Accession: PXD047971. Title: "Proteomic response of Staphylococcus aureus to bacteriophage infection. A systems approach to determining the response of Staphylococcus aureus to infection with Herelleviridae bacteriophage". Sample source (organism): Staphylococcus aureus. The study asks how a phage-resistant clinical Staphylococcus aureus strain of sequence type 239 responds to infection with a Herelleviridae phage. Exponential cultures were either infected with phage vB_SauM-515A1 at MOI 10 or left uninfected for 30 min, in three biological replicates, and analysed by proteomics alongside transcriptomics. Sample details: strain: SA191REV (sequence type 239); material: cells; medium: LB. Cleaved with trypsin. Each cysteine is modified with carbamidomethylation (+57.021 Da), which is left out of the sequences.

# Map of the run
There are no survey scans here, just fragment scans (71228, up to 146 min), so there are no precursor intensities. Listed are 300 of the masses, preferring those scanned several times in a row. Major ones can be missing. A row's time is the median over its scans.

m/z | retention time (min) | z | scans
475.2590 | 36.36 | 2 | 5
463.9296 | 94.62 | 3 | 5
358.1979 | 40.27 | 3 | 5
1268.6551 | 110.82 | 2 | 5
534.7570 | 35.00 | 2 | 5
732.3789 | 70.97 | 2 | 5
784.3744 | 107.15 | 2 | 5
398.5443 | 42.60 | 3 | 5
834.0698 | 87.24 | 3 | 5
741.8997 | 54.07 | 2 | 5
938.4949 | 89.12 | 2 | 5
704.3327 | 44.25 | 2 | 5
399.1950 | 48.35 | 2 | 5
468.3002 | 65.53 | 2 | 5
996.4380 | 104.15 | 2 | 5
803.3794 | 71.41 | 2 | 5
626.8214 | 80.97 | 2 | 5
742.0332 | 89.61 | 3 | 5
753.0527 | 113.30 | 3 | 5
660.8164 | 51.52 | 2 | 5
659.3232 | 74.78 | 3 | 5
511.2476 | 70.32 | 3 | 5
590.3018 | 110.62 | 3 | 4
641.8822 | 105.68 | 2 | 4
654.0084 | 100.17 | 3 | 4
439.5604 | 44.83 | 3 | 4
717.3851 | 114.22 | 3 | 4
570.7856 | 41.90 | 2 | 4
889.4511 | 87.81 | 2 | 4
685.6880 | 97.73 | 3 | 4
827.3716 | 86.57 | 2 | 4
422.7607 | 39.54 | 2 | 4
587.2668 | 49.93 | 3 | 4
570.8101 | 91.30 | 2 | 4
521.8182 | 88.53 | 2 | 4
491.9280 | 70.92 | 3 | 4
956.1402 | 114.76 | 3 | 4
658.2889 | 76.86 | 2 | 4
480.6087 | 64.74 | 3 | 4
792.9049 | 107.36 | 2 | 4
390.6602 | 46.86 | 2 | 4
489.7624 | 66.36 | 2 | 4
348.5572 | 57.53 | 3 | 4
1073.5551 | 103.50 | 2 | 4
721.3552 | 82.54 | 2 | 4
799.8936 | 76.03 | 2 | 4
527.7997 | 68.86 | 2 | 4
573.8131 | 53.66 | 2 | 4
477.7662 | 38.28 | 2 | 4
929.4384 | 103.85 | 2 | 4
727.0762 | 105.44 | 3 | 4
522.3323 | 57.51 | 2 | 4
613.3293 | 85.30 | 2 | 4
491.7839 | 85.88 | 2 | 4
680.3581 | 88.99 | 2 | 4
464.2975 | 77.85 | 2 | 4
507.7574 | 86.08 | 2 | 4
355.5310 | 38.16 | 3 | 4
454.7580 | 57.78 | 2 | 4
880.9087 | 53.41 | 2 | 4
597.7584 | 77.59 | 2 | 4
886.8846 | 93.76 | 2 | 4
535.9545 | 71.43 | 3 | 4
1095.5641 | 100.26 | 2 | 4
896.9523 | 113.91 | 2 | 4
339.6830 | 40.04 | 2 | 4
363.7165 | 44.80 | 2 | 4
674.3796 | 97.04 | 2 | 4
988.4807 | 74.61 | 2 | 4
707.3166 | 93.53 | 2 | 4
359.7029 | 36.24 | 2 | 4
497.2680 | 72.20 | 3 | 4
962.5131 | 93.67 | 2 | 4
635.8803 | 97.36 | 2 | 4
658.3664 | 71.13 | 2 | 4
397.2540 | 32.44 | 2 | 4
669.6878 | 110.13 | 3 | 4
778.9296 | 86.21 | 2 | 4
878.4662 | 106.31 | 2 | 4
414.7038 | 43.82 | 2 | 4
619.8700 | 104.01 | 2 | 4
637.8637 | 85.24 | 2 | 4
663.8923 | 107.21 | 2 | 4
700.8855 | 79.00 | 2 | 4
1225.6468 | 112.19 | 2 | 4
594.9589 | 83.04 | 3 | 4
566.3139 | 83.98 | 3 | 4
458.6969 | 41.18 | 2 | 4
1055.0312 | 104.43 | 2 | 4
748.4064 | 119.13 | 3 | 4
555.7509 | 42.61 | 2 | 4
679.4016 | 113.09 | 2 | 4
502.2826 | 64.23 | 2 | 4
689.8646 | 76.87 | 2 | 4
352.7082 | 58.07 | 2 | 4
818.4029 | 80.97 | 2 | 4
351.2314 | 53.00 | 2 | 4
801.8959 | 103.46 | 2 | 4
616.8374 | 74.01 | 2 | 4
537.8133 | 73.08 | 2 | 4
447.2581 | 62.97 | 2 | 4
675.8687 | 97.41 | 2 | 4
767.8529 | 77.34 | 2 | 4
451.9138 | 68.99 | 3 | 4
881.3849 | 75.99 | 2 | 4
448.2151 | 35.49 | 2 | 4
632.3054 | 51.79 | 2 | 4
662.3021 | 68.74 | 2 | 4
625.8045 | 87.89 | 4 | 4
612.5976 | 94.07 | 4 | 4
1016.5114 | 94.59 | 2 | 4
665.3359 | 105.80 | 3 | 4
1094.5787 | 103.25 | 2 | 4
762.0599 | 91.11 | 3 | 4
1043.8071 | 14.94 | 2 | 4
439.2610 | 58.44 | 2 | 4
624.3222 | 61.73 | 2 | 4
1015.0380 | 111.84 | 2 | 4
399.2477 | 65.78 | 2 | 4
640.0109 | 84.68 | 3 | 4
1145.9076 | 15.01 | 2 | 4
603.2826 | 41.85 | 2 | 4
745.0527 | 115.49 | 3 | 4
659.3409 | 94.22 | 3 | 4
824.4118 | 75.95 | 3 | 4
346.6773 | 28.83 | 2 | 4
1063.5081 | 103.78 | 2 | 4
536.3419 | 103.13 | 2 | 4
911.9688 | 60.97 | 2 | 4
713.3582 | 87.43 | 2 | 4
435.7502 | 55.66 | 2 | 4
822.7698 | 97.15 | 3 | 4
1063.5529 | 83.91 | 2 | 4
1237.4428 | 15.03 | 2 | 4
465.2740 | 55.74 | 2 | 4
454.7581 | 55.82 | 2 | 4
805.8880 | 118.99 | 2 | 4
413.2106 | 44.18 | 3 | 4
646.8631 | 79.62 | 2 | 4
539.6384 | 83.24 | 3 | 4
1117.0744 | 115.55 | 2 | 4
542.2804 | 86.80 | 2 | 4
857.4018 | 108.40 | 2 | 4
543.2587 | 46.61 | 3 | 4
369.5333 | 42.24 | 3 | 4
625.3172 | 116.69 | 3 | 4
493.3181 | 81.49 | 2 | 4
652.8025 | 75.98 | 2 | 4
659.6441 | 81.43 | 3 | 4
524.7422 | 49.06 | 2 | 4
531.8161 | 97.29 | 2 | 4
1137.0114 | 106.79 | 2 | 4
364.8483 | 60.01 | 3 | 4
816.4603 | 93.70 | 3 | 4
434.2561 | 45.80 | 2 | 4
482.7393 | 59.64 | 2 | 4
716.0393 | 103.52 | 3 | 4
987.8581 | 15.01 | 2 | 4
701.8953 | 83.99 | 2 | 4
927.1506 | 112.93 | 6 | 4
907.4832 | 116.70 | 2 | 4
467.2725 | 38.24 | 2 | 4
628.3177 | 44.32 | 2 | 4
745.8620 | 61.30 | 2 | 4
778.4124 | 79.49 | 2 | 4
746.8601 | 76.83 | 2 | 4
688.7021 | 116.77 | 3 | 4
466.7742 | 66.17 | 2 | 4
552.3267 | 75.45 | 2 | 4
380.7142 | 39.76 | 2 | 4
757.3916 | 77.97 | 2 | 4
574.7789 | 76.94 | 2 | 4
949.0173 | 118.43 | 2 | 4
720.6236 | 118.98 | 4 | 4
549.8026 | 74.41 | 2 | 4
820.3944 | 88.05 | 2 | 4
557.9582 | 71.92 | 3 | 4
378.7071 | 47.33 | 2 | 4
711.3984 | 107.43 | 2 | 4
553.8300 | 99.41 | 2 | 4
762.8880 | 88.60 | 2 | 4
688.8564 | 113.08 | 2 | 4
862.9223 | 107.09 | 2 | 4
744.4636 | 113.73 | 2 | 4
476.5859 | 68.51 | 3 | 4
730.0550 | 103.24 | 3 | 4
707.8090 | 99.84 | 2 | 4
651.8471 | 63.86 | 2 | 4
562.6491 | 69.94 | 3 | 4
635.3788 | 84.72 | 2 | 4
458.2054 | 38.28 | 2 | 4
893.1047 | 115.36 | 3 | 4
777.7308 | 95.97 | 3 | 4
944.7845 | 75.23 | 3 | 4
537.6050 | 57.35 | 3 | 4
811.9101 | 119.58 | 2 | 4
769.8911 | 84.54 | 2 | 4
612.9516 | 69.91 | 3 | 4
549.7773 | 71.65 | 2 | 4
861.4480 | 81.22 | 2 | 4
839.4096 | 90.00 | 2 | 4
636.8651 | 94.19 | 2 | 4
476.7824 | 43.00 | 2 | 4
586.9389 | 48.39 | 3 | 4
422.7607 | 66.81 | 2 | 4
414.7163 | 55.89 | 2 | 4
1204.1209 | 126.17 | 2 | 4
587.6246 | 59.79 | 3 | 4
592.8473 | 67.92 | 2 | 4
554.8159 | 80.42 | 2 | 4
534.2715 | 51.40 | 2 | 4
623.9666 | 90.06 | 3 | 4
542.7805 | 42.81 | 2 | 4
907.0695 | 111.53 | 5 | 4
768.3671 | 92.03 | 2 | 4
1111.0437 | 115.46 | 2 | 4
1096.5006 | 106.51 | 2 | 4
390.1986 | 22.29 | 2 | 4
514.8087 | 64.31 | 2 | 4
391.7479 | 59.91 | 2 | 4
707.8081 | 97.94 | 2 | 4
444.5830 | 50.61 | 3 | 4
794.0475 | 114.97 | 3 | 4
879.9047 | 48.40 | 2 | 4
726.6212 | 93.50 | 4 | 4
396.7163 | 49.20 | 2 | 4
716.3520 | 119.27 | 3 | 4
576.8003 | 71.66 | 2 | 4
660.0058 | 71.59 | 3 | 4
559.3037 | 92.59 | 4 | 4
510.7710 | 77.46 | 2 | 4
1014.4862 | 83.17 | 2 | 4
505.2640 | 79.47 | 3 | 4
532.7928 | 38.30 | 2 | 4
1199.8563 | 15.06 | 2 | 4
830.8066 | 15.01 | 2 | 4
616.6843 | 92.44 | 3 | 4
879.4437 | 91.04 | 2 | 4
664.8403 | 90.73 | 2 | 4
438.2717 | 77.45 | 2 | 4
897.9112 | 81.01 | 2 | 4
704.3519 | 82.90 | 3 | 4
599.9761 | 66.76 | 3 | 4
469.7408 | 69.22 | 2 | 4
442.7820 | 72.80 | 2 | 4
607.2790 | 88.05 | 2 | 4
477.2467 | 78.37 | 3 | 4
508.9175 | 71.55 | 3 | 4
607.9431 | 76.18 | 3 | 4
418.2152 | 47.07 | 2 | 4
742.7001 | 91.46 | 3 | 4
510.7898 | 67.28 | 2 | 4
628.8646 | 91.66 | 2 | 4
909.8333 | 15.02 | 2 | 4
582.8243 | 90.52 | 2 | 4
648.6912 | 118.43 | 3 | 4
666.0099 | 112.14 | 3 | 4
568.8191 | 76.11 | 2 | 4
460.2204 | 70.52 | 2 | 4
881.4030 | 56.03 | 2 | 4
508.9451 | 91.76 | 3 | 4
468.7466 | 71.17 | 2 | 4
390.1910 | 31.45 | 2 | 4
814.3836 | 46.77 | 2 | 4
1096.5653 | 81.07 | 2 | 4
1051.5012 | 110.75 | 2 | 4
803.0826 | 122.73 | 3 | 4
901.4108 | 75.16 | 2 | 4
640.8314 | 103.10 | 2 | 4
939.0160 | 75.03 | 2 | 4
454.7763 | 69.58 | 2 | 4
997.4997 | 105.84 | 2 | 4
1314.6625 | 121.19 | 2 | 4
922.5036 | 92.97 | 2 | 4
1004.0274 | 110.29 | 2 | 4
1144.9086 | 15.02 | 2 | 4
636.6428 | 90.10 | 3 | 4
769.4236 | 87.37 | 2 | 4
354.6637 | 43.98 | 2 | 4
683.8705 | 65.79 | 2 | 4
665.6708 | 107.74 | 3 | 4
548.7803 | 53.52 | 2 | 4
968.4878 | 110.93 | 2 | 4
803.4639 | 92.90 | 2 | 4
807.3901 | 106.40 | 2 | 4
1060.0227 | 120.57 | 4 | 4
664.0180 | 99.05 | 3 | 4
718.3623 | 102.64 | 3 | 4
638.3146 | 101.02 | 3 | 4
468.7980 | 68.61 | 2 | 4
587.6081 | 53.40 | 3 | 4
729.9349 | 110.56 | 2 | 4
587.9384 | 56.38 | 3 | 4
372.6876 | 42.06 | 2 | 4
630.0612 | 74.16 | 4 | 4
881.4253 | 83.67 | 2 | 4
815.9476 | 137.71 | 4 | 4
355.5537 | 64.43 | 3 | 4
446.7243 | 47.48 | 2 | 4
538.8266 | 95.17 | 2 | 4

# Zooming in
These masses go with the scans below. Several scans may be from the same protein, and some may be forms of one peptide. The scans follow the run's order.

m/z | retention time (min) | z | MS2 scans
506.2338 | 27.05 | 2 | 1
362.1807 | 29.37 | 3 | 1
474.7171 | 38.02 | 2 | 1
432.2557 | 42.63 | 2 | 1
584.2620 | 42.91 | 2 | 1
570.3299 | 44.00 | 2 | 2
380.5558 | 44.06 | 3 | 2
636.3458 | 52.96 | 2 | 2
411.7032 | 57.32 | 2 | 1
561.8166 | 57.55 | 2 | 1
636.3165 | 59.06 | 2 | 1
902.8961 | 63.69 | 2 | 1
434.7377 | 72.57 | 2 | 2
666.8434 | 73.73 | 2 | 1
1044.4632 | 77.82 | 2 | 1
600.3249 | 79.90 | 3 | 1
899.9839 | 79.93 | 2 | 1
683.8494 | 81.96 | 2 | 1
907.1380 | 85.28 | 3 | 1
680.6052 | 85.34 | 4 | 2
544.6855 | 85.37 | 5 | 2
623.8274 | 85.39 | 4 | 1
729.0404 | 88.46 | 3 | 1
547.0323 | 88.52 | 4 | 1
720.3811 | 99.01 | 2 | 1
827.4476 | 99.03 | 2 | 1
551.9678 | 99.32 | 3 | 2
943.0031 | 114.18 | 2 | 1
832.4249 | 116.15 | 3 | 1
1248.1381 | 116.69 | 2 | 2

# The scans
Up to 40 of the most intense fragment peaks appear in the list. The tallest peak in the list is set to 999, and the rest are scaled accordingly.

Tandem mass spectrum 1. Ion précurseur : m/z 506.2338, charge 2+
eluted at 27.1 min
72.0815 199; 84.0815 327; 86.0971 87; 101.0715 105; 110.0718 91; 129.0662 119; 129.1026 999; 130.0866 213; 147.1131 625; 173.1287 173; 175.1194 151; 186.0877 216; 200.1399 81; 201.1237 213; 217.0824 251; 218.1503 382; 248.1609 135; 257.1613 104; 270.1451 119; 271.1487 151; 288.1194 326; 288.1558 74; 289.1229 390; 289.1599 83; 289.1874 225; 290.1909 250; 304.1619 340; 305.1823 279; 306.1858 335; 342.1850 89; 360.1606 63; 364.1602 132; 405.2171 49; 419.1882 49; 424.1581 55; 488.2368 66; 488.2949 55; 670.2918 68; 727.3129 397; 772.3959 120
Ion assignments: y7 (727.3129), y2 (304.1619), b3 (186.0877), immonium V (72.0815), y1 (175.1194), y7²⁺ (364.1602), b2 (129.0662), a2 (101.0715), immonium H (110.0718), y6 (670.2918), y3 (419.1882)
Leading candidate: GAGVGGGHDER (confident)
Source protein: ATP-dependent zinc metalloprotease FtsH (ftsH, A0A0E7WS66)

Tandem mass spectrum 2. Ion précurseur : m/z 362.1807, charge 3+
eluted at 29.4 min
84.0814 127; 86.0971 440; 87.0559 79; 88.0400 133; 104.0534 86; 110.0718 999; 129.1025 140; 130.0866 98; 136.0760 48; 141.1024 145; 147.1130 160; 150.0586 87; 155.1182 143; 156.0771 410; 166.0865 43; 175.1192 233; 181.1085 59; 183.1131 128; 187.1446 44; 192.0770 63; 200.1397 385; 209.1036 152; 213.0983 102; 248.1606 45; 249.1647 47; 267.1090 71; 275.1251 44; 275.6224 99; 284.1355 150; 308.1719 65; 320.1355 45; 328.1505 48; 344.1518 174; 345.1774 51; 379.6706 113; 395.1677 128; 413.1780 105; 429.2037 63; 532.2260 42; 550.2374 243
Ion assignments: immonium H (110.0718), immonium L/I (86.0971), y1 (156.0771), a2 (200.1397), y5 (550.2374), y6²⁺ (344.1518), internal-AH (209.1036), y3 (284.1355), y4-H2O (395.1677), y7²⁺ (379.6706), y4 (413.1780), y2 (213.0983), y5²⁺ (275.6224), a1 (87.0559), internal-HE (267.1090), internal-VAH (308.1719), y8²⁺ (429.2037), internal-AH-CO (181.1085), internal-HH (275.1251), y5-H2O (532.2260)
Leading candidate: NIVAHHEAGH (confident)
Source protein: ATP-dependent zinc metalloprotease FtsH (ftsH, A0A0E7WS66)

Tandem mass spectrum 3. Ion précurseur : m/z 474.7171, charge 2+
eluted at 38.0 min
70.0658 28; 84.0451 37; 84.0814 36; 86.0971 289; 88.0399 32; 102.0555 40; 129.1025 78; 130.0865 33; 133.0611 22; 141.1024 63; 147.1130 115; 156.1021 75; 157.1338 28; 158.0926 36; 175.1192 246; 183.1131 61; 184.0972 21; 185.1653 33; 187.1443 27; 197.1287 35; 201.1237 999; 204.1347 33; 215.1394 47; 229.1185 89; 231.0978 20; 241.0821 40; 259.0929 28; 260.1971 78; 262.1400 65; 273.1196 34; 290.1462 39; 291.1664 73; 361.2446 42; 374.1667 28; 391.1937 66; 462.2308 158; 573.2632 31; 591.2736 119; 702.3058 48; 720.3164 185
Ion assignments: a2 (201.1237), immonium L/I (86.0971), y1 (175.1192), y6 (720.3164), y4 (462.2308), y5 (591.2736), b2 (229.1185), y3 (391.1937), y6-H2O (702.3058), immonium E (102.0555), internal-EE-H2O (241.0821), y2 (290.1462), immonium E-H2O (84.0451), y1-NH3 (158.0926), y2-NH3 (273.1196), a1 (88.0399), y5-H2O (573.2632), y3-NH3 (374.1667), internal-EE (259.0929), internal-EE-CO (231.0978)
Leading candidate: DIEEATDR (confident)
Source protein: ATP-dependent zinc metalloprotease FtsH (ftsH, A0A0E7WS66)

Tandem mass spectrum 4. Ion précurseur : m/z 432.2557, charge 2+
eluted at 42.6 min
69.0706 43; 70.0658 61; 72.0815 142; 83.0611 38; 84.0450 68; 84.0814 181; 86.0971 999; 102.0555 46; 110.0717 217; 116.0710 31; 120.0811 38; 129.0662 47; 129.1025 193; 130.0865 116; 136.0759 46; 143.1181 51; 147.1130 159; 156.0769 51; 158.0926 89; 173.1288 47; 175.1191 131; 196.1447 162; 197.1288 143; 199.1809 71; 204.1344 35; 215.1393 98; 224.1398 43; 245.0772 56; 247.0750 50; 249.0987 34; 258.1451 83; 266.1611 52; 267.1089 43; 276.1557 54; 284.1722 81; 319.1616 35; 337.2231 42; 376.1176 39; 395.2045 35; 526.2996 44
Ion assignments: immonium L/I (86.0971), immonium H (110.0717), y1-H2O (129.1025), immonium K-NH3 (84.0814), y1 (147.1130), a2 (197.1288), y1-NH3 (130.0865), y2 (284.1722), a1 (84.0450), y2-H2O (266.1611), immonium E (102.0555), y4 (526.2996), internal-EH (267.1089), y3-H2O (395.2045), internal-EH-H2O (249.0987)
Leading candidate: [Gln->pyro-Glu]-QILLEHK (unlikely)
Source protein: ATP-dependent zinc metalloprotease FtsH (ftsH, A0A0E7WS66), if the peptide is right

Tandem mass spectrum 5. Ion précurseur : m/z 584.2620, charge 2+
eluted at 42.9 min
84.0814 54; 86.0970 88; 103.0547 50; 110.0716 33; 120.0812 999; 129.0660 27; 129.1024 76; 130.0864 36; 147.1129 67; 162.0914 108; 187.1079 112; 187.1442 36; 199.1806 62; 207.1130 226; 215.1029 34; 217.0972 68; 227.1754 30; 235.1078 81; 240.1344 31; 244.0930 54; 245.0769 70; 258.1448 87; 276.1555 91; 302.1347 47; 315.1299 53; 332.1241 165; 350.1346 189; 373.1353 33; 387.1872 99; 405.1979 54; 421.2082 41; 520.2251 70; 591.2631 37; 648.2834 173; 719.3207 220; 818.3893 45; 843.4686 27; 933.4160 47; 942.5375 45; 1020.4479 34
Ion assignments: immonium F (120.0812), a2 (207.1130), y7 (719.3207), b3 (350.1346), y6 (648.2834), b3-H2O (332.1241), internal-DV-CO (187.1079), y3-H2O (387.1872), y2 (276.1555), y2-H2O (258.1448), b2 (235.1078), y1-H2O (129.1024), internal-DE (245.0769), y4 (520.2251), b2-H2O (217.0972), y1 (147.1129), immonium K-NH3 (84.0814), y3 (405.1979), internal-GAD (244.0930), internal-AGAD (315.1299), y9 (933.4160), internal-SDV (302.1347), y8 (818.3893), y5 (591.2631), y1-NH3 (130.0864), internal-DV (215.1029), y10 (1020.4479), internal-GADE (373.1353), internal-AG (129.0660)
Leading candidate: FSDVAGADEEK (confident)
Source protein: ATP-dependent zinc metalloprotease FtsH (ftsH, A0A0E7WS66)

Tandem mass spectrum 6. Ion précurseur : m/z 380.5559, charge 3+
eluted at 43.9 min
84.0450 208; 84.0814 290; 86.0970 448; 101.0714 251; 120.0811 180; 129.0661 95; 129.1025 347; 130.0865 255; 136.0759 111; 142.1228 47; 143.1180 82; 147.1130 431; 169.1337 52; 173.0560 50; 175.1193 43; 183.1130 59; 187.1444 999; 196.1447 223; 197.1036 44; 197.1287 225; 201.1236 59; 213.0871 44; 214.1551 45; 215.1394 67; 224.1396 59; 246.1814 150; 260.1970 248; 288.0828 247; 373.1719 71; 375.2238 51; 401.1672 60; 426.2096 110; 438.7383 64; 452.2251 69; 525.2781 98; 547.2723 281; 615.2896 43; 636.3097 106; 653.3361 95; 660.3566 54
Ion assignments: immonium L/I (86.0970), y1 (147.1130), y1-H2O (129.1025), immonium K-NH3 (84.0814), y1-NH3 (130.0865), a1 (101.0714), immonium Q-NH3 (84.0450), y2 (246.1814), internal-GRPD (426.2096), b8-H2O²⁺ (438.7383), b2-H2O (224.1396), a2 (214.1551)
Leading candidate: QIQVGRPDVK (possible)
Source protein: ATP-dependent zinc metalloprotease FtsH (ftsH, A0A0E7WS66), if the peptide is right

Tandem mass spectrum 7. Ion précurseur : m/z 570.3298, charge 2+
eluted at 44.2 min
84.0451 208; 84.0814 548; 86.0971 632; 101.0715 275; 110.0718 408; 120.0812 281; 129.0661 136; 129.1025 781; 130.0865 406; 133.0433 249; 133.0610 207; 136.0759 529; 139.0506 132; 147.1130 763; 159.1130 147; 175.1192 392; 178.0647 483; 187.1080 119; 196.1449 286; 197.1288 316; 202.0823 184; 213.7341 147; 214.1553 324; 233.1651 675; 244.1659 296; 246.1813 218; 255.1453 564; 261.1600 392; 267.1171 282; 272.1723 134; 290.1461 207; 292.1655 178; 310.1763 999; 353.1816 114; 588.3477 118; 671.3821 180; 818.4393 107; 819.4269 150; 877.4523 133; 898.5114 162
Ion assignments: y1-H2O (129.1025), y1 (147.1130), immonium L/I (86.0971), immonium K-NH3 (84.0814), y1-NH3 (130.0865), a2 (214.1553), a1 (101.0715), y2 (246.1813), immonium Q-NH3 (84.0451), y6 (671.3821), y8 (898.5114), b8-NH3 (877.4523), b3-NH3 (353.1816)
Leading candidate: QIQVGRPDVK (probable)
Source protein: ATP-dependent zinc metalloprotease FtsH (ftsH, A0A0E7WS66)

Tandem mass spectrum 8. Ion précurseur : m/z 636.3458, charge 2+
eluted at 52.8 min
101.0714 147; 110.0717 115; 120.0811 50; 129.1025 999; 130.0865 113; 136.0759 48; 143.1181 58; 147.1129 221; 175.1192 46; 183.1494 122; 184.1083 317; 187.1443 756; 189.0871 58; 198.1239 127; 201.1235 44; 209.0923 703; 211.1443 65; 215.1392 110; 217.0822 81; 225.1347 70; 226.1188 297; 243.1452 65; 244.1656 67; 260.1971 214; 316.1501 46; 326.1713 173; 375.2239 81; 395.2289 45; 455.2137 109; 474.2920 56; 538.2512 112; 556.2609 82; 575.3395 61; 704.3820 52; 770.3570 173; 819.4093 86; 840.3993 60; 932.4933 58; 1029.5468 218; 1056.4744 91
Ion assignments: y1-H2O (129.1025), b2-NH3 (226.1188), y1 (147.1129), y9 (1029.5468), y2 (260.1971), internal-PLD (326.1713), y1-NH3 (130.0865), internal-PLDE (455.2137), y7 (819.4093), internal-PLDET (556.2609), y3 (375.2239), b2-H2O (225.1347), b2 (243.1452), y5 (575.3395), y8 (932.4933), y4 (474.2920), y6 (704.3820), internal-TVD (316.1501)
Leading candidate: NKPLDETVDLK (confident)
Source protein: ATP-dependent zinc metalloprotease FtsH (ftsH, A0A0E7WS66)

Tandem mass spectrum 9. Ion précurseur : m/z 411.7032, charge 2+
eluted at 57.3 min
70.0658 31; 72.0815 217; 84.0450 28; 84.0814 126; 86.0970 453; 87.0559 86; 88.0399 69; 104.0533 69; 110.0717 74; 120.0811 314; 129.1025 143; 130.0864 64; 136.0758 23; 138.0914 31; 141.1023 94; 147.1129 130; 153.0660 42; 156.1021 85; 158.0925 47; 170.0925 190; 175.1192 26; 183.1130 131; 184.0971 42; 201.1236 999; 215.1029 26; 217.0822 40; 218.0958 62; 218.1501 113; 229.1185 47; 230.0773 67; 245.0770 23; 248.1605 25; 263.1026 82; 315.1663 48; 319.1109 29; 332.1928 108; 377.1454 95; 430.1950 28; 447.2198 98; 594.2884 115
Ion assignments: a2 (201.1236), immonium L/I (86.0970), immonium F (120.0811), y1-H2O (129.1025), y1 (147.1129), immonium K-NH3 (84.0814), y5 (594.2884), y2 (218.1501), y3 (332.1928), y4 (447.2198), internal-FDN (377.1454), immonium N (87.0559), internal-FD (263.1026), a1 (88.0399), internal-DN (230.0773), y1-NH3 (130.0864), y3-NH3 (315.1663), b2 (229.1185), y4-NH3 (430.1950)
Leading candidate: DLFDNAK (probable)
Source protein: ATP-dependent zinc metalloprotease FtsH (ftsH, A0A0E7WS66)

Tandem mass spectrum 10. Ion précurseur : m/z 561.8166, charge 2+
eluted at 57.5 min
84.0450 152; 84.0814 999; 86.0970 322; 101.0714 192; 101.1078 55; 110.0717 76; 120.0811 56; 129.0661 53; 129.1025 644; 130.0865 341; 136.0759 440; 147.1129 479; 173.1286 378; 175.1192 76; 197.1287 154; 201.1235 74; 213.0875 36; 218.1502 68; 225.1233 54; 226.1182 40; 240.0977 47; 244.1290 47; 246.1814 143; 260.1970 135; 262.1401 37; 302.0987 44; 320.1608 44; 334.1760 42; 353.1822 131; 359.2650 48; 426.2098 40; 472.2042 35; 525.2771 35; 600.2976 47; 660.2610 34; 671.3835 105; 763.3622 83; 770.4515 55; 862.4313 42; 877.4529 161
Against scan 7, this peptide measures about 17.03 Da lighter. Shared peaks include that scan's y1, y2 and y6.
Ion assignments: immonium K-NH3 (84.0814), y1-H2O (129.1025), y1 (147.1129), y1-NH3 (130.0865), immonium L/I (86.0970), immonium Q (101.0714), b8 (877.4529), a2 (197.1287), a1 (84.0450), y2 (246.1814), b3 (353.1822), y6 (671.3835), y7 (770.4515), immonium K (101.1078), b2 (225.1233), internal-GRPD (426.2098)
Leading candidate: [Gln->pyro-Glu]-QIQVGRPDVK (confident)
Source protein: ATP-dependent zinc metalloprotease FtsH (ftsH, A0A0E7WS66)

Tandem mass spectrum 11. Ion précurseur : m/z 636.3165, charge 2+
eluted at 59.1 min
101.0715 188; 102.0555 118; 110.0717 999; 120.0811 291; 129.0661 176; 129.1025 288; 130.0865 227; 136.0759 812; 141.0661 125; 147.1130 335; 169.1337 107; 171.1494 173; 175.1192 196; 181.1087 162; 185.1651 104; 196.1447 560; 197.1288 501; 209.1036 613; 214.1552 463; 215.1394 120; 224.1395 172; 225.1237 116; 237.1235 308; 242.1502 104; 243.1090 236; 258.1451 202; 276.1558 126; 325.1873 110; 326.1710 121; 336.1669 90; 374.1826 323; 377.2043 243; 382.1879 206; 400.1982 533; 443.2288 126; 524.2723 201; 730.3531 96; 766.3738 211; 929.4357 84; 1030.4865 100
Ion assignments: immonium Y (136.0759), internal-LT-H2O (197.1288), a2 (214.1552), y1 (147.1130), immonium F (120.0811), y1-H2O (129.1025), y3 (377.2043), internal-NQ (243.1090), y1-NH3 (130.0865), y6 (766.3738), y2-H2O (258.1451), y4 (524.2723), a1 (101.0715), b2-H2O (224.1395), y2 (276.1558), b3-NH3 (326.1710), internal-LT (215.1394), immonium E (102.0555), b2-NH3 (225.1237), b3-H2O (325.1873), b2 (242.1502), y8 (1030.4865), b6-H2O (730.3531), y7 (929.4357)
Leading candidate: QLTYNQFTEK (confident)
Source protein: ATP-dependent zinc metalloprotease FtsH (ftsH, A0A0E7WS66)

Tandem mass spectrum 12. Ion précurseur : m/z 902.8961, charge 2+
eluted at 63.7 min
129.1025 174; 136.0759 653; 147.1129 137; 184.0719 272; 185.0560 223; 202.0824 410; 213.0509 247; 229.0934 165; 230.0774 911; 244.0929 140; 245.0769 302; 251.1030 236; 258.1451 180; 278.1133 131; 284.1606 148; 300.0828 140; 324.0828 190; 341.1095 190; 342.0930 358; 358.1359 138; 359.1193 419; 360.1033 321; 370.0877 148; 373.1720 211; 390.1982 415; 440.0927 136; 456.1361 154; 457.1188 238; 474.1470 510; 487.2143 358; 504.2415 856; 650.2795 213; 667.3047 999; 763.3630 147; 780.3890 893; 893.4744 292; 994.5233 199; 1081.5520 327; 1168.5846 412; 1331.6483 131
Ion assignments: y5 (667.3047), b2 (230.0774), y6 (780.3890), y4 (504.2415), immonium Y (136.0759), b4 (474.1470), b3 (359.1193), y3 (390.1982), y10 (1168.5846), a2 (202.0824), b3-NH3 (342.0930), y4-NH3 (487.2143), y9 (1081.5520), internal-DED (360.1033), internal-DE (245.0769), y7 (893.4744), b2-NH3 (213.0509), b4-NH3 (457.1188), internal-YS (251.1030), y5-NH3 (650.2795), y3-NH3 (373.1720), y8 (994.5233), b3-H2O (341.1095), y2-H2O (258.1451), y1-H2O (129.1025), internal-NN (229.0934), b4-H2O (456.1361), y6-NH3 (763.3630), internal-NE (244.0929), internal-NNE (358.1359), y1 (147.1129), y11 (1331.6483), internal-YN (278.1133)
Leading candidate: NDEDYSSTILYNNEK (confident)
Source protein: ATP-dependent zinc metalloprotease FtsH (ftsH, A0A0E7WS66)

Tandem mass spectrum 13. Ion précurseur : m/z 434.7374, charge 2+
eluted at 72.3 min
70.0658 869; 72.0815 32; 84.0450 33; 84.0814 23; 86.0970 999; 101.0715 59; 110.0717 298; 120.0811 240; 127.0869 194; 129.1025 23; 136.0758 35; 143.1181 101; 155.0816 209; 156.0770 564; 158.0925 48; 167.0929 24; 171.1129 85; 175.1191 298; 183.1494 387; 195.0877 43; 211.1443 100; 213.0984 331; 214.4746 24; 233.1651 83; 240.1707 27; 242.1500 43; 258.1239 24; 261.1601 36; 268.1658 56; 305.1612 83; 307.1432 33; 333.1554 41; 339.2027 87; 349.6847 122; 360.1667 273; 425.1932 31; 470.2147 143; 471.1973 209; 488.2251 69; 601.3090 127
Ion assignments: immonium L/I (86.0970), immonium P (70.0658), y1 (156.0770), internal-PL-CO (183.1494), y2 (213.0984), immonium H (110.0717), y3 (360.1667), immonium F (120.0811), y4-NH3 (471.1973), internal-GP (155.0816), internal-GP-CO (127.0869), y4-H2O (470.2147), y5 (601.3090), y6²⁺ (349.6847), a2 (143.1181), internal-PL (211.1443), internal-PLQ (339.2027), b2 (171.1129), y4 (488.2251), immonium Q (101.0715), b3 (268.1658), y2-H2O (195.0877), internal-LQ (242.1500), internal-QFG (333.1554), immonium Q-NH3 (84.0450), a3 (240.1707)
Leading candidate: LGPLQFGH (confident)
Source protein: ATP-dependent zinc metalloprotease FtsH (ftsH, A0A0E7WS66)

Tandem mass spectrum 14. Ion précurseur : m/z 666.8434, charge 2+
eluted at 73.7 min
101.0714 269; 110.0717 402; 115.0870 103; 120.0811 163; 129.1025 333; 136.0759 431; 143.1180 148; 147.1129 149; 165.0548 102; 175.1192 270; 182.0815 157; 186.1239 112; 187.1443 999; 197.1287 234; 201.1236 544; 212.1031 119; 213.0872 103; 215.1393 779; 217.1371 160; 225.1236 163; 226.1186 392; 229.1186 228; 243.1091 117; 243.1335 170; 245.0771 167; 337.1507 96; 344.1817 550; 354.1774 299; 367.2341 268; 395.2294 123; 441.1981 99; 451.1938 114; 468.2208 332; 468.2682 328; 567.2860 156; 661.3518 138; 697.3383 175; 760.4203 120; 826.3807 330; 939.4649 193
Ion assignments: a2 (187.1443), b2 (215.1393), b3 (344.1817), immonium Y (136.0759), internal-PQQN (468.2208), internal-QPQ (354.1774), immonium Q (101.0714), b2-H2O (197.1287), y1 (182.0815), internal-PQQNV (567.2860)
Leading candidate: TLEIQPQQNVY (unlikely)
Source protein: ATP-dependent zinc metalloprotease FtsH (ftsH, A0A0E7WS66), if the peptide is right

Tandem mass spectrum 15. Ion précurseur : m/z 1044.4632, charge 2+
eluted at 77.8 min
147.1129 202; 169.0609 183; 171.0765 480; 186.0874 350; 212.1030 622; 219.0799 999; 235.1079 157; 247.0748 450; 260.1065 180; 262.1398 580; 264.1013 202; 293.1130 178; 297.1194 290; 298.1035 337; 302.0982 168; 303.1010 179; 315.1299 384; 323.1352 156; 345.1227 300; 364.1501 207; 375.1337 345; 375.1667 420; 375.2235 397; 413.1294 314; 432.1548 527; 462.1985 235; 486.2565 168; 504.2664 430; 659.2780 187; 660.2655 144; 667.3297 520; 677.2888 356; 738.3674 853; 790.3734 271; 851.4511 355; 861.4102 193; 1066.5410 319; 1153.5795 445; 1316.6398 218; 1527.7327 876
Ion assignments: a2 (219.0799), y13 (1527.7327), y6 (738.3674), internal-PN (212.1030), y2 (262.1398), b4 (432.1548), y5 (667.3297), b2 (247.0748), y10 (1153.5795), y4 (504.2664), internal-PNY (375.1667), y3 (375.2235), internal-QGE (315.1299), internal-PNYSSQ (677.2888), y7 (851.4511), internal-QG (186.0874), b3 (375.1337), y9 (1066.5410), internal-QGE-H2O (297.1194), internal-PNYS (462.1985), y11 (1316.6398), internal-AYE (364.1501), y1 (147.1129), internal-MQ (260.1065), internal-YE (293.1130), y4-H2O (486.2565), internal-AY (235.1079)
Leading candidate: DMQGEPNYSSQIAYEIDK (confident)
Source protein: ATP-dependent zinc metalloprotease FtsH (ftsH, A0A0E7WS66)

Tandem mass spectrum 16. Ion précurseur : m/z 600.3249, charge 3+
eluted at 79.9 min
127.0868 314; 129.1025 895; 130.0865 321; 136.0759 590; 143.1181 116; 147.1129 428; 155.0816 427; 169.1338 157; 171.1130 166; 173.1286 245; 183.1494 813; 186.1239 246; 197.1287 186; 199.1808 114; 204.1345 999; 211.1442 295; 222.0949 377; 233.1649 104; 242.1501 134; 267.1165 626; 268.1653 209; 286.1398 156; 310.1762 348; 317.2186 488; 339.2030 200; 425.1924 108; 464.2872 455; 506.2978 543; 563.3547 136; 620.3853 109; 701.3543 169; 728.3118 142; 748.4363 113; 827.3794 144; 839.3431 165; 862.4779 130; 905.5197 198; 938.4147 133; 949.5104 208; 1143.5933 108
Against scan 13, the neutral mass is about 930.49 Da heavier. The peaks in common include scan 13's b2 and b3. Moved by the same mass: scan 13's y2 to 1143.5933 (y11 here).
Ion assignments: y2 (204.1345), y1-H2O (129.1025), y3 (317.2186), y4 (464.2872), y1 (147.1129), y1-NH3 (130.0865), y2-H2O (186.1239), b3 (268.1653), y9 (949.5104), internal-PLQ (339.2030), y13-NH3²⁺ (701.3543), b2 (171.1130), y5 (563.3547), y8 (862.4779), a2 (143.1181), y7 (748.4363), y11 (1143.5933)
Leading candidate: LGPLQFGHSNGQVFLGK (confident)
Source protein: ATP-dependent zinc metalloprotease FtsH (ftsH, A0A0E7WS66)

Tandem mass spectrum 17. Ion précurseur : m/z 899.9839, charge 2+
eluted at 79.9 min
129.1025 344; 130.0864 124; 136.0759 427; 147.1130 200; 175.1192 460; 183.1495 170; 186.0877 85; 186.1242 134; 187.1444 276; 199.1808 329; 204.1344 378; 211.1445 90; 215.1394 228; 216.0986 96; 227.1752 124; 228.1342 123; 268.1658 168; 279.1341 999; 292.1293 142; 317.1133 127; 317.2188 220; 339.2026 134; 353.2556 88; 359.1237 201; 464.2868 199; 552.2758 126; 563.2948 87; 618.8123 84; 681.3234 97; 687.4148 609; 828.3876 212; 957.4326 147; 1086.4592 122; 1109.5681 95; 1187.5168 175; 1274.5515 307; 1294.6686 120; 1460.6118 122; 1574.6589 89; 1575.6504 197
Same neutral mass as scan 16, at another charge and at about the same time. Shared peaks include scan 16's b3, y1, y2, y3 and y4.
Ion assignments: y2 (204.1344), y1-H2O (129.1025), y3 (317.2188), y1 (147.1130), y4 (464.2868), b3 (268.1658), y2-H2O (186.1242), y1-NH3 (130.0864), y11-H2O²⁺ (563.2948), b12²⁺ (618.8123)
Leading candidate: LGPLQFGHSNGQVFLGK (probable)
Source protein: ATP-dependent zinc metalloprotease FtsH (ftsH, A0A0E7WS66)

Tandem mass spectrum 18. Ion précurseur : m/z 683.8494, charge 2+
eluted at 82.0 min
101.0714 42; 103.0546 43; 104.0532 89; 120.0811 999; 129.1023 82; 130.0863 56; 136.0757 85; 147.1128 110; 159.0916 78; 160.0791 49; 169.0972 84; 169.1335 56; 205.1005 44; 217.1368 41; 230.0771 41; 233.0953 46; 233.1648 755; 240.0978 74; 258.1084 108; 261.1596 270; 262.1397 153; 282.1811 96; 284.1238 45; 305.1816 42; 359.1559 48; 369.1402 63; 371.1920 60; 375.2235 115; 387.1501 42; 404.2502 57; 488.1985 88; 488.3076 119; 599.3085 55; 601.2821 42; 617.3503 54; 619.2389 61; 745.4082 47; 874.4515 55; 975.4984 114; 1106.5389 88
Ion assignments: immonium F (120.0811), a2 (233.1648), b2 (261.1596), y2 (262.1397), y4 (488.3076), y3 (375.2235), y8 (975.4984), y1 (147.1128), internal-EQ (258.1084), immonium M (104.0532), internal-TEQE (488.1985), y9 (1106.5389), y1-H2O (129.1023), internal-EQ-H2O (240.0978), internal-EQE-H2O (369.1402), internal-QEL (371.1920), y1-NH3 (130.0863), y7 (874.4515), y5 (617.3503), internal-TEQ (359.1559), y6 (745.4082), internal-MT (233.0953), internal-MT-CO (205.1005), internal-EQE (387.1501), immonium Q (101.0714)
Leading candidate: FLMTEQELLDK (confident)
Source protein: ATP-dependent zinc metalloprotease FtsH (ftsH, A0A0E7WS66)

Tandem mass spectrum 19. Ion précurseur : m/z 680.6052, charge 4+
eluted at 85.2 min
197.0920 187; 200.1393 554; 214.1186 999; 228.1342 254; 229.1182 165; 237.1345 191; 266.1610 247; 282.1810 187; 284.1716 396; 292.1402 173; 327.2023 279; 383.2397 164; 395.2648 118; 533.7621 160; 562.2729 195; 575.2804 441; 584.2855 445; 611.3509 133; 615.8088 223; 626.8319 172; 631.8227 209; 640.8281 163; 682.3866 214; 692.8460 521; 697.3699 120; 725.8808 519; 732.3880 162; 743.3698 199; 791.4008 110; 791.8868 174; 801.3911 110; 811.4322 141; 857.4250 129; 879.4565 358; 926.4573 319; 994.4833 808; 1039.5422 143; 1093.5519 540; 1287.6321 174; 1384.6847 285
Ion assignments: a2 (200.1393), b14²⁺ (725.8808), b11²⁺ (584.2855), b11-H2O²⁺ (575.2804), y2 (284.1716), y8 (926.4573), b3 (327.2023), b2 (228.1342), y2-H2O (266.1610), y6 (682.3866), b12-H2O²⁺ (631.8227), internal-VH (237.1345), internal-LD (229.1182), y3 (383.2397), b12²⁺ (640.8281), b10²⁺ (533.7621), y9 (1039.5422), y7 (811.4322), y5 (611.3509), b13²⁺ (697.3699), b15²⁺ (791.4008)
Leading candidate: NIVAHHEAGHTIIGMVLDEAEVVHK (confident)
Source protein: ATP-dependent zinc metalloprotease FtsH (ftsH, A0A0E7WS66)

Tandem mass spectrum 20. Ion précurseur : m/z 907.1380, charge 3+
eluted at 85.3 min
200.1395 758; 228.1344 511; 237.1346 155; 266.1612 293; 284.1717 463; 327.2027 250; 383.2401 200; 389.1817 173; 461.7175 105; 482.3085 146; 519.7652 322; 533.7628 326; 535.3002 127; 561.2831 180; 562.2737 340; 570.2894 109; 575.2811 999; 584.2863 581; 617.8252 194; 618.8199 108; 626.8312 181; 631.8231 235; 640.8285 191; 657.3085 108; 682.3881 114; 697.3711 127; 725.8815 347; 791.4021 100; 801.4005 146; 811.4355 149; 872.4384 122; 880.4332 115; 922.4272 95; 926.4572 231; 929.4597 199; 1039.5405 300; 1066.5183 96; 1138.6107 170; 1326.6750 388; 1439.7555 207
The same neutral mass as scan 19, at another charge and at about the same time. Recurring here: that scan's b14²⁺, b15²⁺, y2, y3, y6, y7, y8 and y9.
Ion assignments: b11-H2O²⁺ (575.2811), a2 (200.1395), b11²⁺ (584.2863), b2 (228.1344), y2 (284.1717), y12 (1326.6750), b14²⁺ (725.8815), b10²⁺ (533.7628), y9 (1039.5405), y2-H2O (266.1612), b3 (327.2027), b12-H2O²⁺ (631.8231), y8 (926.4572), y13 (1439.7555), y3 (383.2401), b9 (929.4597), b12²⁺ (640.8285), y10 (1138.6107), internal-VH (237.1346), y7 (811.4355), b7 (801.4005), y4 (482.3085), b5 (535.3002), b13²⁺ (697.3711), b8 (872.4384), y6 (682.3881), b15²⁺ (791.4021), b10 (1066.5183)
Leading candidate: NIVAHHEAGHTIIGMVLDEAEVVHK (confident)
Source protein: ATP-dependent zinc metalloprotease FtsH (ftsH, A0A0E7WS66)

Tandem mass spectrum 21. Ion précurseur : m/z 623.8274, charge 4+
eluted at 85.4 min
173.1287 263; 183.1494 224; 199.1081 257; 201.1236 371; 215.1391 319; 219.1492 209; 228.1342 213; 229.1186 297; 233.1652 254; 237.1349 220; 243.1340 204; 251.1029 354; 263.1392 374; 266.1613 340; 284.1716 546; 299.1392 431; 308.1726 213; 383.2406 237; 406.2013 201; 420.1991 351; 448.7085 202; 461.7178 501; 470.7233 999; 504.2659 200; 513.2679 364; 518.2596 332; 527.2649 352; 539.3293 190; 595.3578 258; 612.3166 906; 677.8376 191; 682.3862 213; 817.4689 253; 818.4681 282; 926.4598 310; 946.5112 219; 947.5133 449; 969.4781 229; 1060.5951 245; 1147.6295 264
Against scan 19, this peptide measures about 227.11 Da lighter. Shared peaks include scan 19's y2, y3, y6 and y8. Moved by the same mass, divided by the ion's charge: that scan's b10²⁺ to 420.1991 (b8²⁺ here), b11²⁺ to 470.7233 (b9²⁺ here), b12²⁺ to 527.2649 (b10²⁺ here), b14²⁺ to 612.3166 (b12²⁺ here), b15²⁺ to 677.8376 (b13²⁺ here).
Ion assignments: b9²⁺ (470.7233), b12²⁺ (612.3166), y2 (284.1716), b9-H2O²⁺ (461.7178), internal-LD-CO (201.1236), b10²⁺ (527.2649), b8²⁺ (420.1991), y2-H2O (266.1613), b10-H2O²⁺ (518.2596), internal-TI (215.1391), y8 (926.4598), internal-LD (229.1186), y3 (383.2406), internal-VH (237.1349), y6³⁺ (228.1342), b3 (308.1726), y6 (682.3862), b13²⁺ (677.8376)
Leading candidate: VAHHEAGHTIIGMVLDEAEVVHK (probable)
Source protein: ATP-dependent zinc metalloprotease FtsH (ftsH, A0A0E7WS66)

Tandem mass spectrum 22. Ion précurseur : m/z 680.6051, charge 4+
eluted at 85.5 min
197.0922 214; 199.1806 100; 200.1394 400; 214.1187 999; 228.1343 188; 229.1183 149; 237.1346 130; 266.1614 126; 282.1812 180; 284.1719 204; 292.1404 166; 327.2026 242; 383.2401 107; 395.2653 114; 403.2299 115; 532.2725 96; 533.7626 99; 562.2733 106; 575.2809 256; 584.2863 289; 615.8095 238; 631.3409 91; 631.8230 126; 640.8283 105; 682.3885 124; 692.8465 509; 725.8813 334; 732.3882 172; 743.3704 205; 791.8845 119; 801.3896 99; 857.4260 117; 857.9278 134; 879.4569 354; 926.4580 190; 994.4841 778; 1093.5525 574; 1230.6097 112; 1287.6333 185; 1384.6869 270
The same precursor as scan 19 and at about the same time. Shared peaks include scan 19's b10²⁺, b11²⁺, b12²⁺, b14²⁺, y2, y3, y6 and y8.
Ion assignments: a2 (200.1394), b14²⁺ (725.8813), b11²⁺ (584.2863), b11-H2O²⁺ (575.2809), b3 (327.2026), y2 (284.1719), y8 (926.4580), b2 (228.1343), y2-H2O (266.1614), b12-H2O²⁺ (631.8230), y6 (682.3885), y3 (383.2401), b12²⁺ (640.8283), b10²⁺ (533.7626)
Leading candidate: NIVAHHEAGHTIIGMVLDEAEVVHK (probable)
Source protein: ATP-dependent zinc metalloprotease FtsH (ftsH, A0A0E7WS66)

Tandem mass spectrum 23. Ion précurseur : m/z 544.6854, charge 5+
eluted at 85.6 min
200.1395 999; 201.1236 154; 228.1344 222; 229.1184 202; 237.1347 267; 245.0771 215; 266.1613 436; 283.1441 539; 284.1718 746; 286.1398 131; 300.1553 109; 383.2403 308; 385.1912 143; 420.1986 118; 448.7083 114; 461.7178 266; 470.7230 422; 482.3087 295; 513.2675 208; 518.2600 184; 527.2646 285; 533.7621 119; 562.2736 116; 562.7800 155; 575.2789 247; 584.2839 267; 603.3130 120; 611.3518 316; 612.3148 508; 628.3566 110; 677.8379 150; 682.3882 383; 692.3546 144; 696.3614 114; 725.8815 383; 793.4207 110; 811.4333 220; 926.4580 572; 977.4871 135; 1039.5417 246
The same neutral mass as scan 22, at another charge and at about the same time. The peaks in common include scan 22's b2, b10²⁺, b11²⁺, b14²⁺, y2, y3, y6 and y8.
Ion assignments: a2 (200.1395), y2 (284.1718), y8 (926.4580), y2-H2O (266.1613), b14²⁺ (725.8815), y6 (682.3882), y5 (611.3518), y3 (383.2403), y4 (482.3087), b11²⁺ (584.2839), internal-VH (237.1347), b11-H2O²⁺ (575.2789), y9 (1039.5417), b2 (228.1344), y7 (811.4333), internal-DE (245.0771), internal-LD (229.1184), internal-LD-CO (201.1236), b10²⁺ (533.7621), y7-H2O (793.4207), internal-AEV (300.1553)
Leading candidate: NIVAHHEAGHTIIGMVLDEAEVVHK (confident)
Source protein: ATP-dependent zinc metalloprotease FtsH (ftsH, A0A0E7WS66)

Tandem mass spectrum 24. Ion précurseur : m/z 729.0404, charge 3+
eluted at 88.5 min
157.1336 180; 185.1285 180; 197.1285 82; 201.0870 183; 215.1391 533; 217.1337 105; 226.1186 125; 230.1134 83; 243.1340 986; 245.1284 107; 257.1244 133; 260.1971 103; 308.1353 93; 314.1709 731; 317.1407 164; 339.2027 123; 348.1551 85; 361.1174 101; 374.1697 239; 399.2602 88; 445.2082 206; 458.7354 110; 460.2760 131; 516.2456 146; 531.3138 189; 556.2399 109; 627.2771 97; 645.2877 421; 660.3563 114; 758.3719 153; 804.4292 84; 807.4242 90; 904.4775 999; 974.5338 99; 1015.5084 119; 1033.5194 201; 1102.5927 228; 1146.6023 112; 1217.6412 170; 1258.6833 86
Ion assignments: b2 (215.1391), b4-H2O (445.2082), y4²⁺ (257.1244), y5 (627.2771), y13²⁺ (804.4292), b2-H2O (197.1285)
Leading candidate: LTM[Oxidation]TDINTIRNLRNNHDK (unlikely); alternatively HEAGHTIIGMVLDEAEVVHK (unlikely)

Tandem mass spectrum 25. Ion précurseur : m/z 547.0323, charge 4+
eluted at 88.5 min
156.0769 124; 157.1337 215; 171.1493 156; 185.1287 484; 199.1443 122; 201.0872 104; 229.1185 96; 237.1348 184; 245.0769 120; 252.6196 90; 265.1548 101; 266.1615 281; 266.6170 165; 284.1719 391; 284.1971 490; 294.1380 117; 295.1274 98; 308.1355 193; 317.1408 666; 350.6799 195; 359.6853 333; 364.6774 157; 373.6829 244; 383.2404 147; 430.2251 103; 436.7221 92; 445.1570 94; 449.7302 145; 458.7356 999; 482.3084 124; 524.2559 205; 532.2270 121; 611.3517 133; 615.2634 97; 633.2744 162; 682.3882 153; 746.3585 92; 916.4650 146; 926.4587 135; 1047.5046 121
Against scan 21, the neutral mass is about 307.18 Da lighter. Shared peaks include scan 21's y2, y3, y6 and y8. Moved by the same mass, divided by the ion's charge: scan 21's b8²⁺ to 266.6170 (b5²⁺ here), b9²⁺ to 317.1408 (b6²⁺ here), b10²⁺ to 373.6829 (b7²⁺ here), b12²⁺ to 458.7356 (b9²⁺ here), b13²⁺ to 524.2559 (b10²⁺ here).
Ion assignments: b9²⁺ (458.7356), b6²⁺ (317.1408), internal-IIG (284.1971), y2 (284.1719), y2-H2O (266.1615), b7²⁺ (373.6829), b10²⁺ (524.2559), b6-H2O²⁺ (308.1355), internal-VH (237.1348), b5²⁺ (266.6170), b6 (633.2744), b7-H2O²⁺ (364.6774), internal-VV-CO (171.1493), y6 (682.3882), y3 (383.2404), b9 (916.4650), b9-H2O²⁺ (449.7302), y8 (926.4587), y5 (611.3517), y4 (482.3084), internal-VV (199.1443), b10 (1047.5046), b5 (532.2270), internal-DE (245.0769), internal-EA (201.0872), b8²⁺ (430.2251), b6-H2O (615.2634), internal-LD (229.1185), internal-DEAE (445.1570), b7 (746.3585)
Leading candidate: HEAGHTIIGMVLDEAEVVHK (confident)
Source protein: ATP-dependent zinc metalloprotease FtsH (ftsH, A0A0E7WS66)

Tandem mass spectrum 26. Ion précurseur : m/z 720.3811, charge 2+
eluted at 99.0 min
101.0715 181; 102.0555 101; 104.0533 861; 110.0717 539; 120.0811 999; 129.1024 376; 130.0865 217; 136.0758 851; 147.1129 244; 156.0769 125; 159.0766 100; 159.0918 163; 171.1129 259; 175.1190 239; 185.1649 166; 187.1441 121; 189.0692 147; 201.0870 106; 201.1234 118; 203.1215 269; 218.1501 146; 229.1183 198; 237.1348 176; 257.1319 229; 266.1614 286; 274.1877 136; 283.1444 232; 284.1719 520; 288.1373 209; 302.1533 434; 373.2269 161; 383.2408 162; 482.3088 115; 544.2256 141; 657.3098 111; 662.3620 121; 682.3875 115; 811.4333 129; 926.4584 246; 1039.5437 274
Compared with scan 25, the neutral mass is about 745.35 Da lighter. The peaks in common include scan 25's y2, y3, y4, y6 and y8. Moved by the same mass: scan 25's b9 to 171.1129 (b2 here), b10 to 302.1533 (b3 here).
Ion assignments: immonium M (104.0533), immonium H (110.0717), y2 (284.1719), b3 (302.1533), y1-H2O (129.1024), y2-H2O (266.1614), y9 (1039.5437), b2 (171.1129), y8 (926.4584), y1 (147.1129), y1-NH3 (130.0865), internal-GMV (288.1373), y3 (383.2408), y7 (811.4333), y4 (482.3088), y6 (682.3875), immonium E (102.0555)
Leading candidate: IGMVLDEAEVVHK (confident)
Source protein: ATP-dependent zinc metalloprotease FtsH (ftsH, A0A0E7WS66)

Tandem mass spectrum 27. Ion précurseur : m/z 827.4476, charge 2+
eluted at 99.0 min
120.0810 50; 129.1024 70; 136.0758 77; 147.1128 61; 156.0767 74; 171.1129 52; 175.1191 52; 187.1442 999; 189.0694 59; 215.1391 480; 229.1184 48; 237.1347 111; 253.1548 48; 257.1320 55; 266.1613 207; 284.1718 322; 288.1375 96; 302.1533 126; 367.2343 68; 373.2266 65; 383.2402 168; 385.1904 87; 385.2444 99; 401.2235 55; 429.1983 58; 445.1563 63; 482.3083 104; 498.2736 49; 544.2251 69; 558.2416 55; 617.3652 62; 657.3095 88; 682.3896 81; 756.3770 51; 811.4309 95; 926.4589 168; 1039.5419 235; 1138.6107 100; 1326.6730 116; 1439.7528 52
Compared with scan 26, the neutral mass is about 214.13 Da heavier. Shared peaks include that scan's y1, y2, y3, y4, y6, y7, y8 and y9. Shifted by that mass: scan 26's b2 to 385.2444 (b4 here).
Ion assignments: a2 (187.1442), b2 (215.1391), y2 (284.1718), y9 (1039.5419), y2-H2O (266.1613), y8 (926.4589), y3 (383.2402), internal-IGM (302.1533), y12 (1326.6730), internal-VH (237.1347), y4 (482.3083), y10 (1138.6107), b4 (385.2444), internal-GMV (288.1375), y7 (811.4309), y6 (682.3896), y1-H2O (129.1024), b4-H2O (367.2343), internal-DEAE (445.1563), y1 (147.1128), internal-GM (189.0694), internal-LDEA (429.1983), internal-IGMV (401.2235), internal-IG (171.1129), y13 (1439.7528), b5-H2O (498.2736), internal-LD (229.1184)
Leading candidate: TIIGMVLDEAEVVHK (confident)
Source protein: ATP-dependent zinc metalloprotease FtsH (ftsH, A0A0E7WS66)

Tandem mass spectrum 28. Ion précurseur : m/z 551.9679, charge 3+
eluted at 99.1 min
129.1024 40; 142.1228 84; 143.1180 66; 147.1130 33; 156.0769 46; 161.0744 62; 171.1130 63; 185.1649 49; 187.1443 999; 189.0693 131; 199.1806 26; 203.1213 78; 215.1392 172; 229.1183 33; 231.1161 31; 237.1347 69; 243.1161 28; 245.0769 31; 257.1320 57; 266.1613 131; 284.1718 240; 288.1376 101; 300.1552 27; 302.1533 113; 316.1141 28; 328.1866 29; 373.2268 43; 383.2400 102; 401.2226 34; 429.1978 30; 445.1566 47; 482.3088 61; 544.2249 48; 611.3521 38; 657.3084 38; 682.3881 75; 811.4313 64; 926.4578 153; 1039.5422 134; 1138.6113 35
The same neutral mass as scan 27, at another charge and at about the same time. The peaks in common include scan 27's y2, y3, y4, y6, y7, y8, y9 and y10.
Ion assignments: a2 (187.1443), y2 (284.1718), b2 (215.1392), y8 (926.4578), y9 (1039.5422), internal-GM (189.0693), y2-H2O (266.1613), internal-IGM (302.1533), y3 (383.2400), internal-GMV (288.1376), internal-MV-CO (203.1213), y6 (682.3881), internal-VH (237.1347), internal-IG-CO (143.1180), y7 (811.4313), internal-IG (171.1130), internal-GM-CO (161.0744), y4 (482.3088), internal-DEAE (445.1566), y1-H2O (129.1024), y5 (611.3521), y10 (1138.6113), internal-IGMV (401.2226), internal-LD (229.1183), y1 (147.1130), internal-DE (245.0769), internal-MV (231.1161), internal-LDEA (429.1978), internal-VLD (328.1866), internal-DEA (316.1141), internal-AEV (300.1552)
Leading candidate: TIIGMVLDEAEVVHK (confident)
Source protein: ATP-dependent zinc metalloprotease FtsH (ftsH, A0A0E7WS66)

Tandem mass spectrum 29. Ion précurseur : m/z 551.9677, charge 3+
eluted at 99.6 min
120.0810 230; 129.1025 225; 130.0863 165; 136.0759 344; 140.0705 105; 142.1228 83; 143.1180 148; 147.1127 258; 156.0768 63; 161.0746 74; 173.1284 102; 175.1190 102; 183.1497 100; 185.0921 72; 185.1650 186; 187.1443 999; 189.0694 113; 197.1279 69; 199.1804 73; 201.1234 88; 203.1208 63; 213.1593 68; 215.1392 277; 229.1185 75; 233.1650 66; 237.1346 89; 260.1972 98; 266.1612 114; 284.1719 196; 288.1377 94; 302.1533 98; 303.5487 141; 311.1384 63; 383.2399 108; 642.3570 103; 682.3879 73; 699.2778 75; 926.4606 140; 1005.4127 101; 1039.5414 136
The same precursor as scan 28 and at about the same time. Shared peaks include scan 28's b2, y1, y2, y3, y6, y8 and y9.
Ion assignments: a2 (187.1443), b2 (215.1392), y1 (147.1127), y1-H2O (129.1025), y2 (284.1719), internal-VL-CO (185.1650), y1-NH3 (130.0863), y8 (926.4606), y9 (1039.5414), y2-H2O (266.1612), internal-GM (189.0694), y3 (383.2399), internal-IGM (302.1533), internal-GMV (288.1377), internal-VH (237.1346), internal-LD-CO (201.1234), internal-LD (229.1185), internal-GM-CO (161.0746), y6 (682.3879), b2-H2O (197.1279), internal-VL (213.1593)
Leading candidate: TIIGMVLDEAEVVHK (confident)
Source protein: ATP-dependent zinc metalloprotease FtsH (ftsH, A0A0E7WS66)

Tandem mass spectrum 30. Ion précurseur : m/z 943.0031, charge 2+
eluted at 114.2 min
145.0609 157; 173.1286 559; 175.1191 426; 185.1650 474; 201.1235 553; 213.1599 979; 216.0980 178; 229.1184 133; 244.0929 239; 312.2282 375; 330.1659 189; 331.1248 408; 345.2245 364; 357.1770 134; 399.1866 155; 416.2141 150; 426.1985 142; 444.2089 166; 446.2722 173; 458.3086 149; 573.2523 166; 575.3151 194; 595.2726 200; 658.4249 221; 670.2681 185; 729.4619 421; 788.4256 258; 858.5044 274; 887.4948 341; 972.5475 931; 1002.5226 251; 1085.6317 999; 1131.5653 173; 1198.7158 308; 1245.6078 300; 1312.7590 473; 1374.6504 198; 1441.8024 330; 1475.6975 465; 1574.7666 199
Ion assignments: y10 (1085.6317), y9 (972.5475), internal-SL-CO (173.1286), internal-SL (201.1235), y12 (1312.7590), y1 (175.1191), y7 (729.4619), b4 (331.1248), y3 (345.2245), y13 (1441.8024), y11 (1198.7158), y8 (858.5044), internal-EN (244.0929), y6 (658.4249), b7-NH3 (670.2681), b3 (216.0980), b5 (444.2089), b6 (573.2523), b2 (145.0609), a5 (416.2141), y4 (458.3086), b5-H2O (426.1985), internal-LEN (357.1770), internal-DL (229.1184)
Leading candidate: SGADLENLLNEASLIAVR (confident)
Source protein: ATP-dependent zinc metalloprotease FtsH (ftsH, A0A0E7WS66)

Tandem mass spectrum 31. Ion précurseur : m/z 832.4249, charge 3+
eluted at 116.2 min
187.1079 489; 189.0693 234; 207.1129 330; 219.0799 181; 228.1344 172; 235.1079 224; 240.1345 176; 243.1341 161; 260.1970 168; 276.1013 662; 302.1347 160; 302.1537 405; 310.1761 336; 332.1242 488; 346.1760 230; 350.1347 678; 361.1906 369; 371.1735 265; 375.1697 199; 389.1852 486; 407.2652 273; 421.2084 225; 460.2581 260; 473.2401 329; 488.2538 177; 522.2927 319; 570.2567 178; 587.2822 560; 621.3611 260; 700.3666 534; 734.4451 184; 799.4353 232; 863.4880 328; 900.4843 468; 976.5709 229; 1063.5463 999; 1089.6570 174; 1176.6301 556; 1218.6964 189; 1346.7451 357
Ion assignments: b3 (350.1347), b3-H2O (332.1242), y11 (1346.7451), a2 (207.1129), y7 (863.4880), y4 (522.2927), y3 (407.2652), y5 (621.3611), y8 (976.5709), b2 (235.1079), y10 (1218.6964), y6 (734.4451), y9 (1089.6570), internal-VAG (228.1344), y2 (260.1970), internal-SDV (302.1347)
Leading candidate: FSDVAGADEEKQELIEIVDFLK (confident)
Source protein: ATP-dependent zinc metalloprotease FtsH (ftsH, A0A0E7WS66)

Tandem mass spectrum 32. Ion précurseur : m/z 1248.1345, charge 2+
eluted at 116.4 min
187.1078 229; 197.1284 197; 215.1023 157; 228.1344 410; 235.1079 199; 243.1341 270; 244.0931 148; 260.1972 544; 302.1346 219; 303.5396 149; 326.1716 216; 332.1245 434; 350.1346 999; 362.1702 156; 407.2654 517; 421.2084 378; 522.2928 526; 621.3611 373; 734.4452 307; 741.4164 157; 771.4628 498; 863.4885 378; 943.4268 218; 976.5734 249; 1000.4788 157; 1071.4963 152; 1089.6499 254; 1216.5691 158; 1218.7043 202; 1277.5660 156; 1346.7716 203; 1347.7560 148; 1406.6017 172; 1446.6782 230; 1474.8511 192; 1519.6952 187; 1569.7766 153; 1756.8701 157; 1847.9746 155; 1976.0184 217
Same neutral mass as scan 31, in a different charge state and at about the same time. The peaks in common include scan 31's y3, y4, y5, y6, y7, y8, y9 and y10.
Ion assignments: b3 (350.1346), y2 (260.1972), y4 (522.2928), y3 (407.2654), b3-H2O (332.1245), internal-VAG (228.1344), y7 (863.4885), y5 (621.3611), y6 (734.4452), internal-EL (243.1341), y9 (1089.6499), y8 (976.5734), internal-DV-CO (187.1078), internal-SDV (302.1346), y17 (1976.0184), y10 (1218.7043), b2 (235.1079), y12 (1474.8511), b14 (1519.6952), b13 (1406.6017), internal-DV (215.1023), internal-VDF (362.1702), b12 (1277.5660), y15 (1847.9746), internal-GAD (244.0931)
Leading candidate: FSDVAGADEEKQELIEIVDFLK (confident)
Source protein: ATP-dependent zinc metalloprotease FtsH (ftsH, A0A0E7WS66)

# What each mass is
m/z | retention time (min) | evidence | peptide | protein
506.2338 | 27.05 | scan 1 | GAGVGGGHDER | ftsH
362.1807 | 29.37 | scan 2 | NIVAHHEAGH | ftsH
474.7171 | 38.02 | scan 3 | DIEEATDR | ftsH
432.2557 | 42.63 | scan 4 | [Gln->pyro-Glu]-QILLEHK (only a guess) | ftsH, if the peptide is right
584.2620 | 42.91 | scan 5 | FSDVAGADEEK | ftsH
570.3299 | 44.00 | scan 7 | QIQVGRPDVK | ftsH
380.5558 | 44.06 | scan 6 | QIQVGRPDVK (uncertain) | ftsH, if the peptide is right
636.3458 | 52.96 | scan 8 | NKPLDETVDLK | ftsH
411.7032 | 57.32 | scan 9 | DLFDNAK | ftsH
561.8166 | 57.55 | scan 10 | [Gln->pyro-Glu]-QIQVGRPDVK | ftsH
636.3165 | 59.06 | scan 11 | QLTYNQFTEK | ftsH
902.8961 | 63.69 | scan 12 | NDEDYSSTILYNNEK | ftsH
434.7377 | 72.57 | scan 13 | LGPLQFGH | ftsH
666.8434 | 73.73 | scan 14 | TLEIQPQQNVY (only a guess) | ftsH, if the peptide is right
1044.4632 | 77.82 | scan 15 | DMQGEPNYSSQIAYEIDK | ftsH
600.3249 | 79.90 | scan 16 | LGPLQFGHSNGQVFLGK | ftsH
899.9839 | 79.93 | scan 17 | LGPLQFGHSNGQVFLGK | ftsH
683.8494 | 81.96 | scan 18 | FLMTEQELLDK | ftsH
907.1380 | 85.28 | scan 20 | NIVAHHEAGHTIIGMVLDEAEVVHK | ftsH
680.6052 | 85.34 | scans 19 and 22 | NIVAHHEAGHTIIGMVLDEAEVVHK | ftsH
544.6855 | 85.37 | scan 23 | NIVAHHEAGHTIIGMVLDEAEVVHK | ftsH
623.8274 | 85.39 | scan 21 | VAHHEAGHTIIGMVLDEAEVVHK | ftsH
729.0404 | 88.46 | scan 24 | LTM[Oxidation]TDINTIRNLRNNHDK (only a guess) | -
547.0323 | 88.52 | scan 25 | HEAGHTIIGMVLDEAEVVHK | ftsH
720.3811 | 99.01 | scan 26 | IGMVLDEAEVVHK | ftsH
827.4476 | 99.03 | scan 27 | TIIGMVLDEAEVVHK | ftsH
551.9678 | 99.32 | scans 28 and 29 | TIIGMVLDEAEVVHK | ftsH
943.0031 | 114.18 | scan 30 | SGADLENLLNEASLIAVR | ftsH
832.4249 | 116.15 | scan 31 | FSDVAGADEEKQELIEIVDFLK | ftsH
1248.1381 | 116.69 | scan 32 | FSDVAGADEEKQELIEIVDFLK | ftsH

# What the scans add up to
- Scans 1, 2, 3, 5, 7, 8, 9, 10, 11, 12, 13, 15, 16, 17, 18, 19, 20, 21, 22, 23, 25, 26, 27, 28, 29, 30, 31 and 32: 20 peptides of ATP-dependent zinc metalloprotease FtsH (ftsH, A0A0E7WS66). These scans cover residues 34-43, 69-83, 164-185, 248-254, 274-284, 329-338, 350-360, 370-387, 397-404, 422-446, 468-478 and 524-558 of its 697 residues. Scans 4, 6 and 14 may belong here too.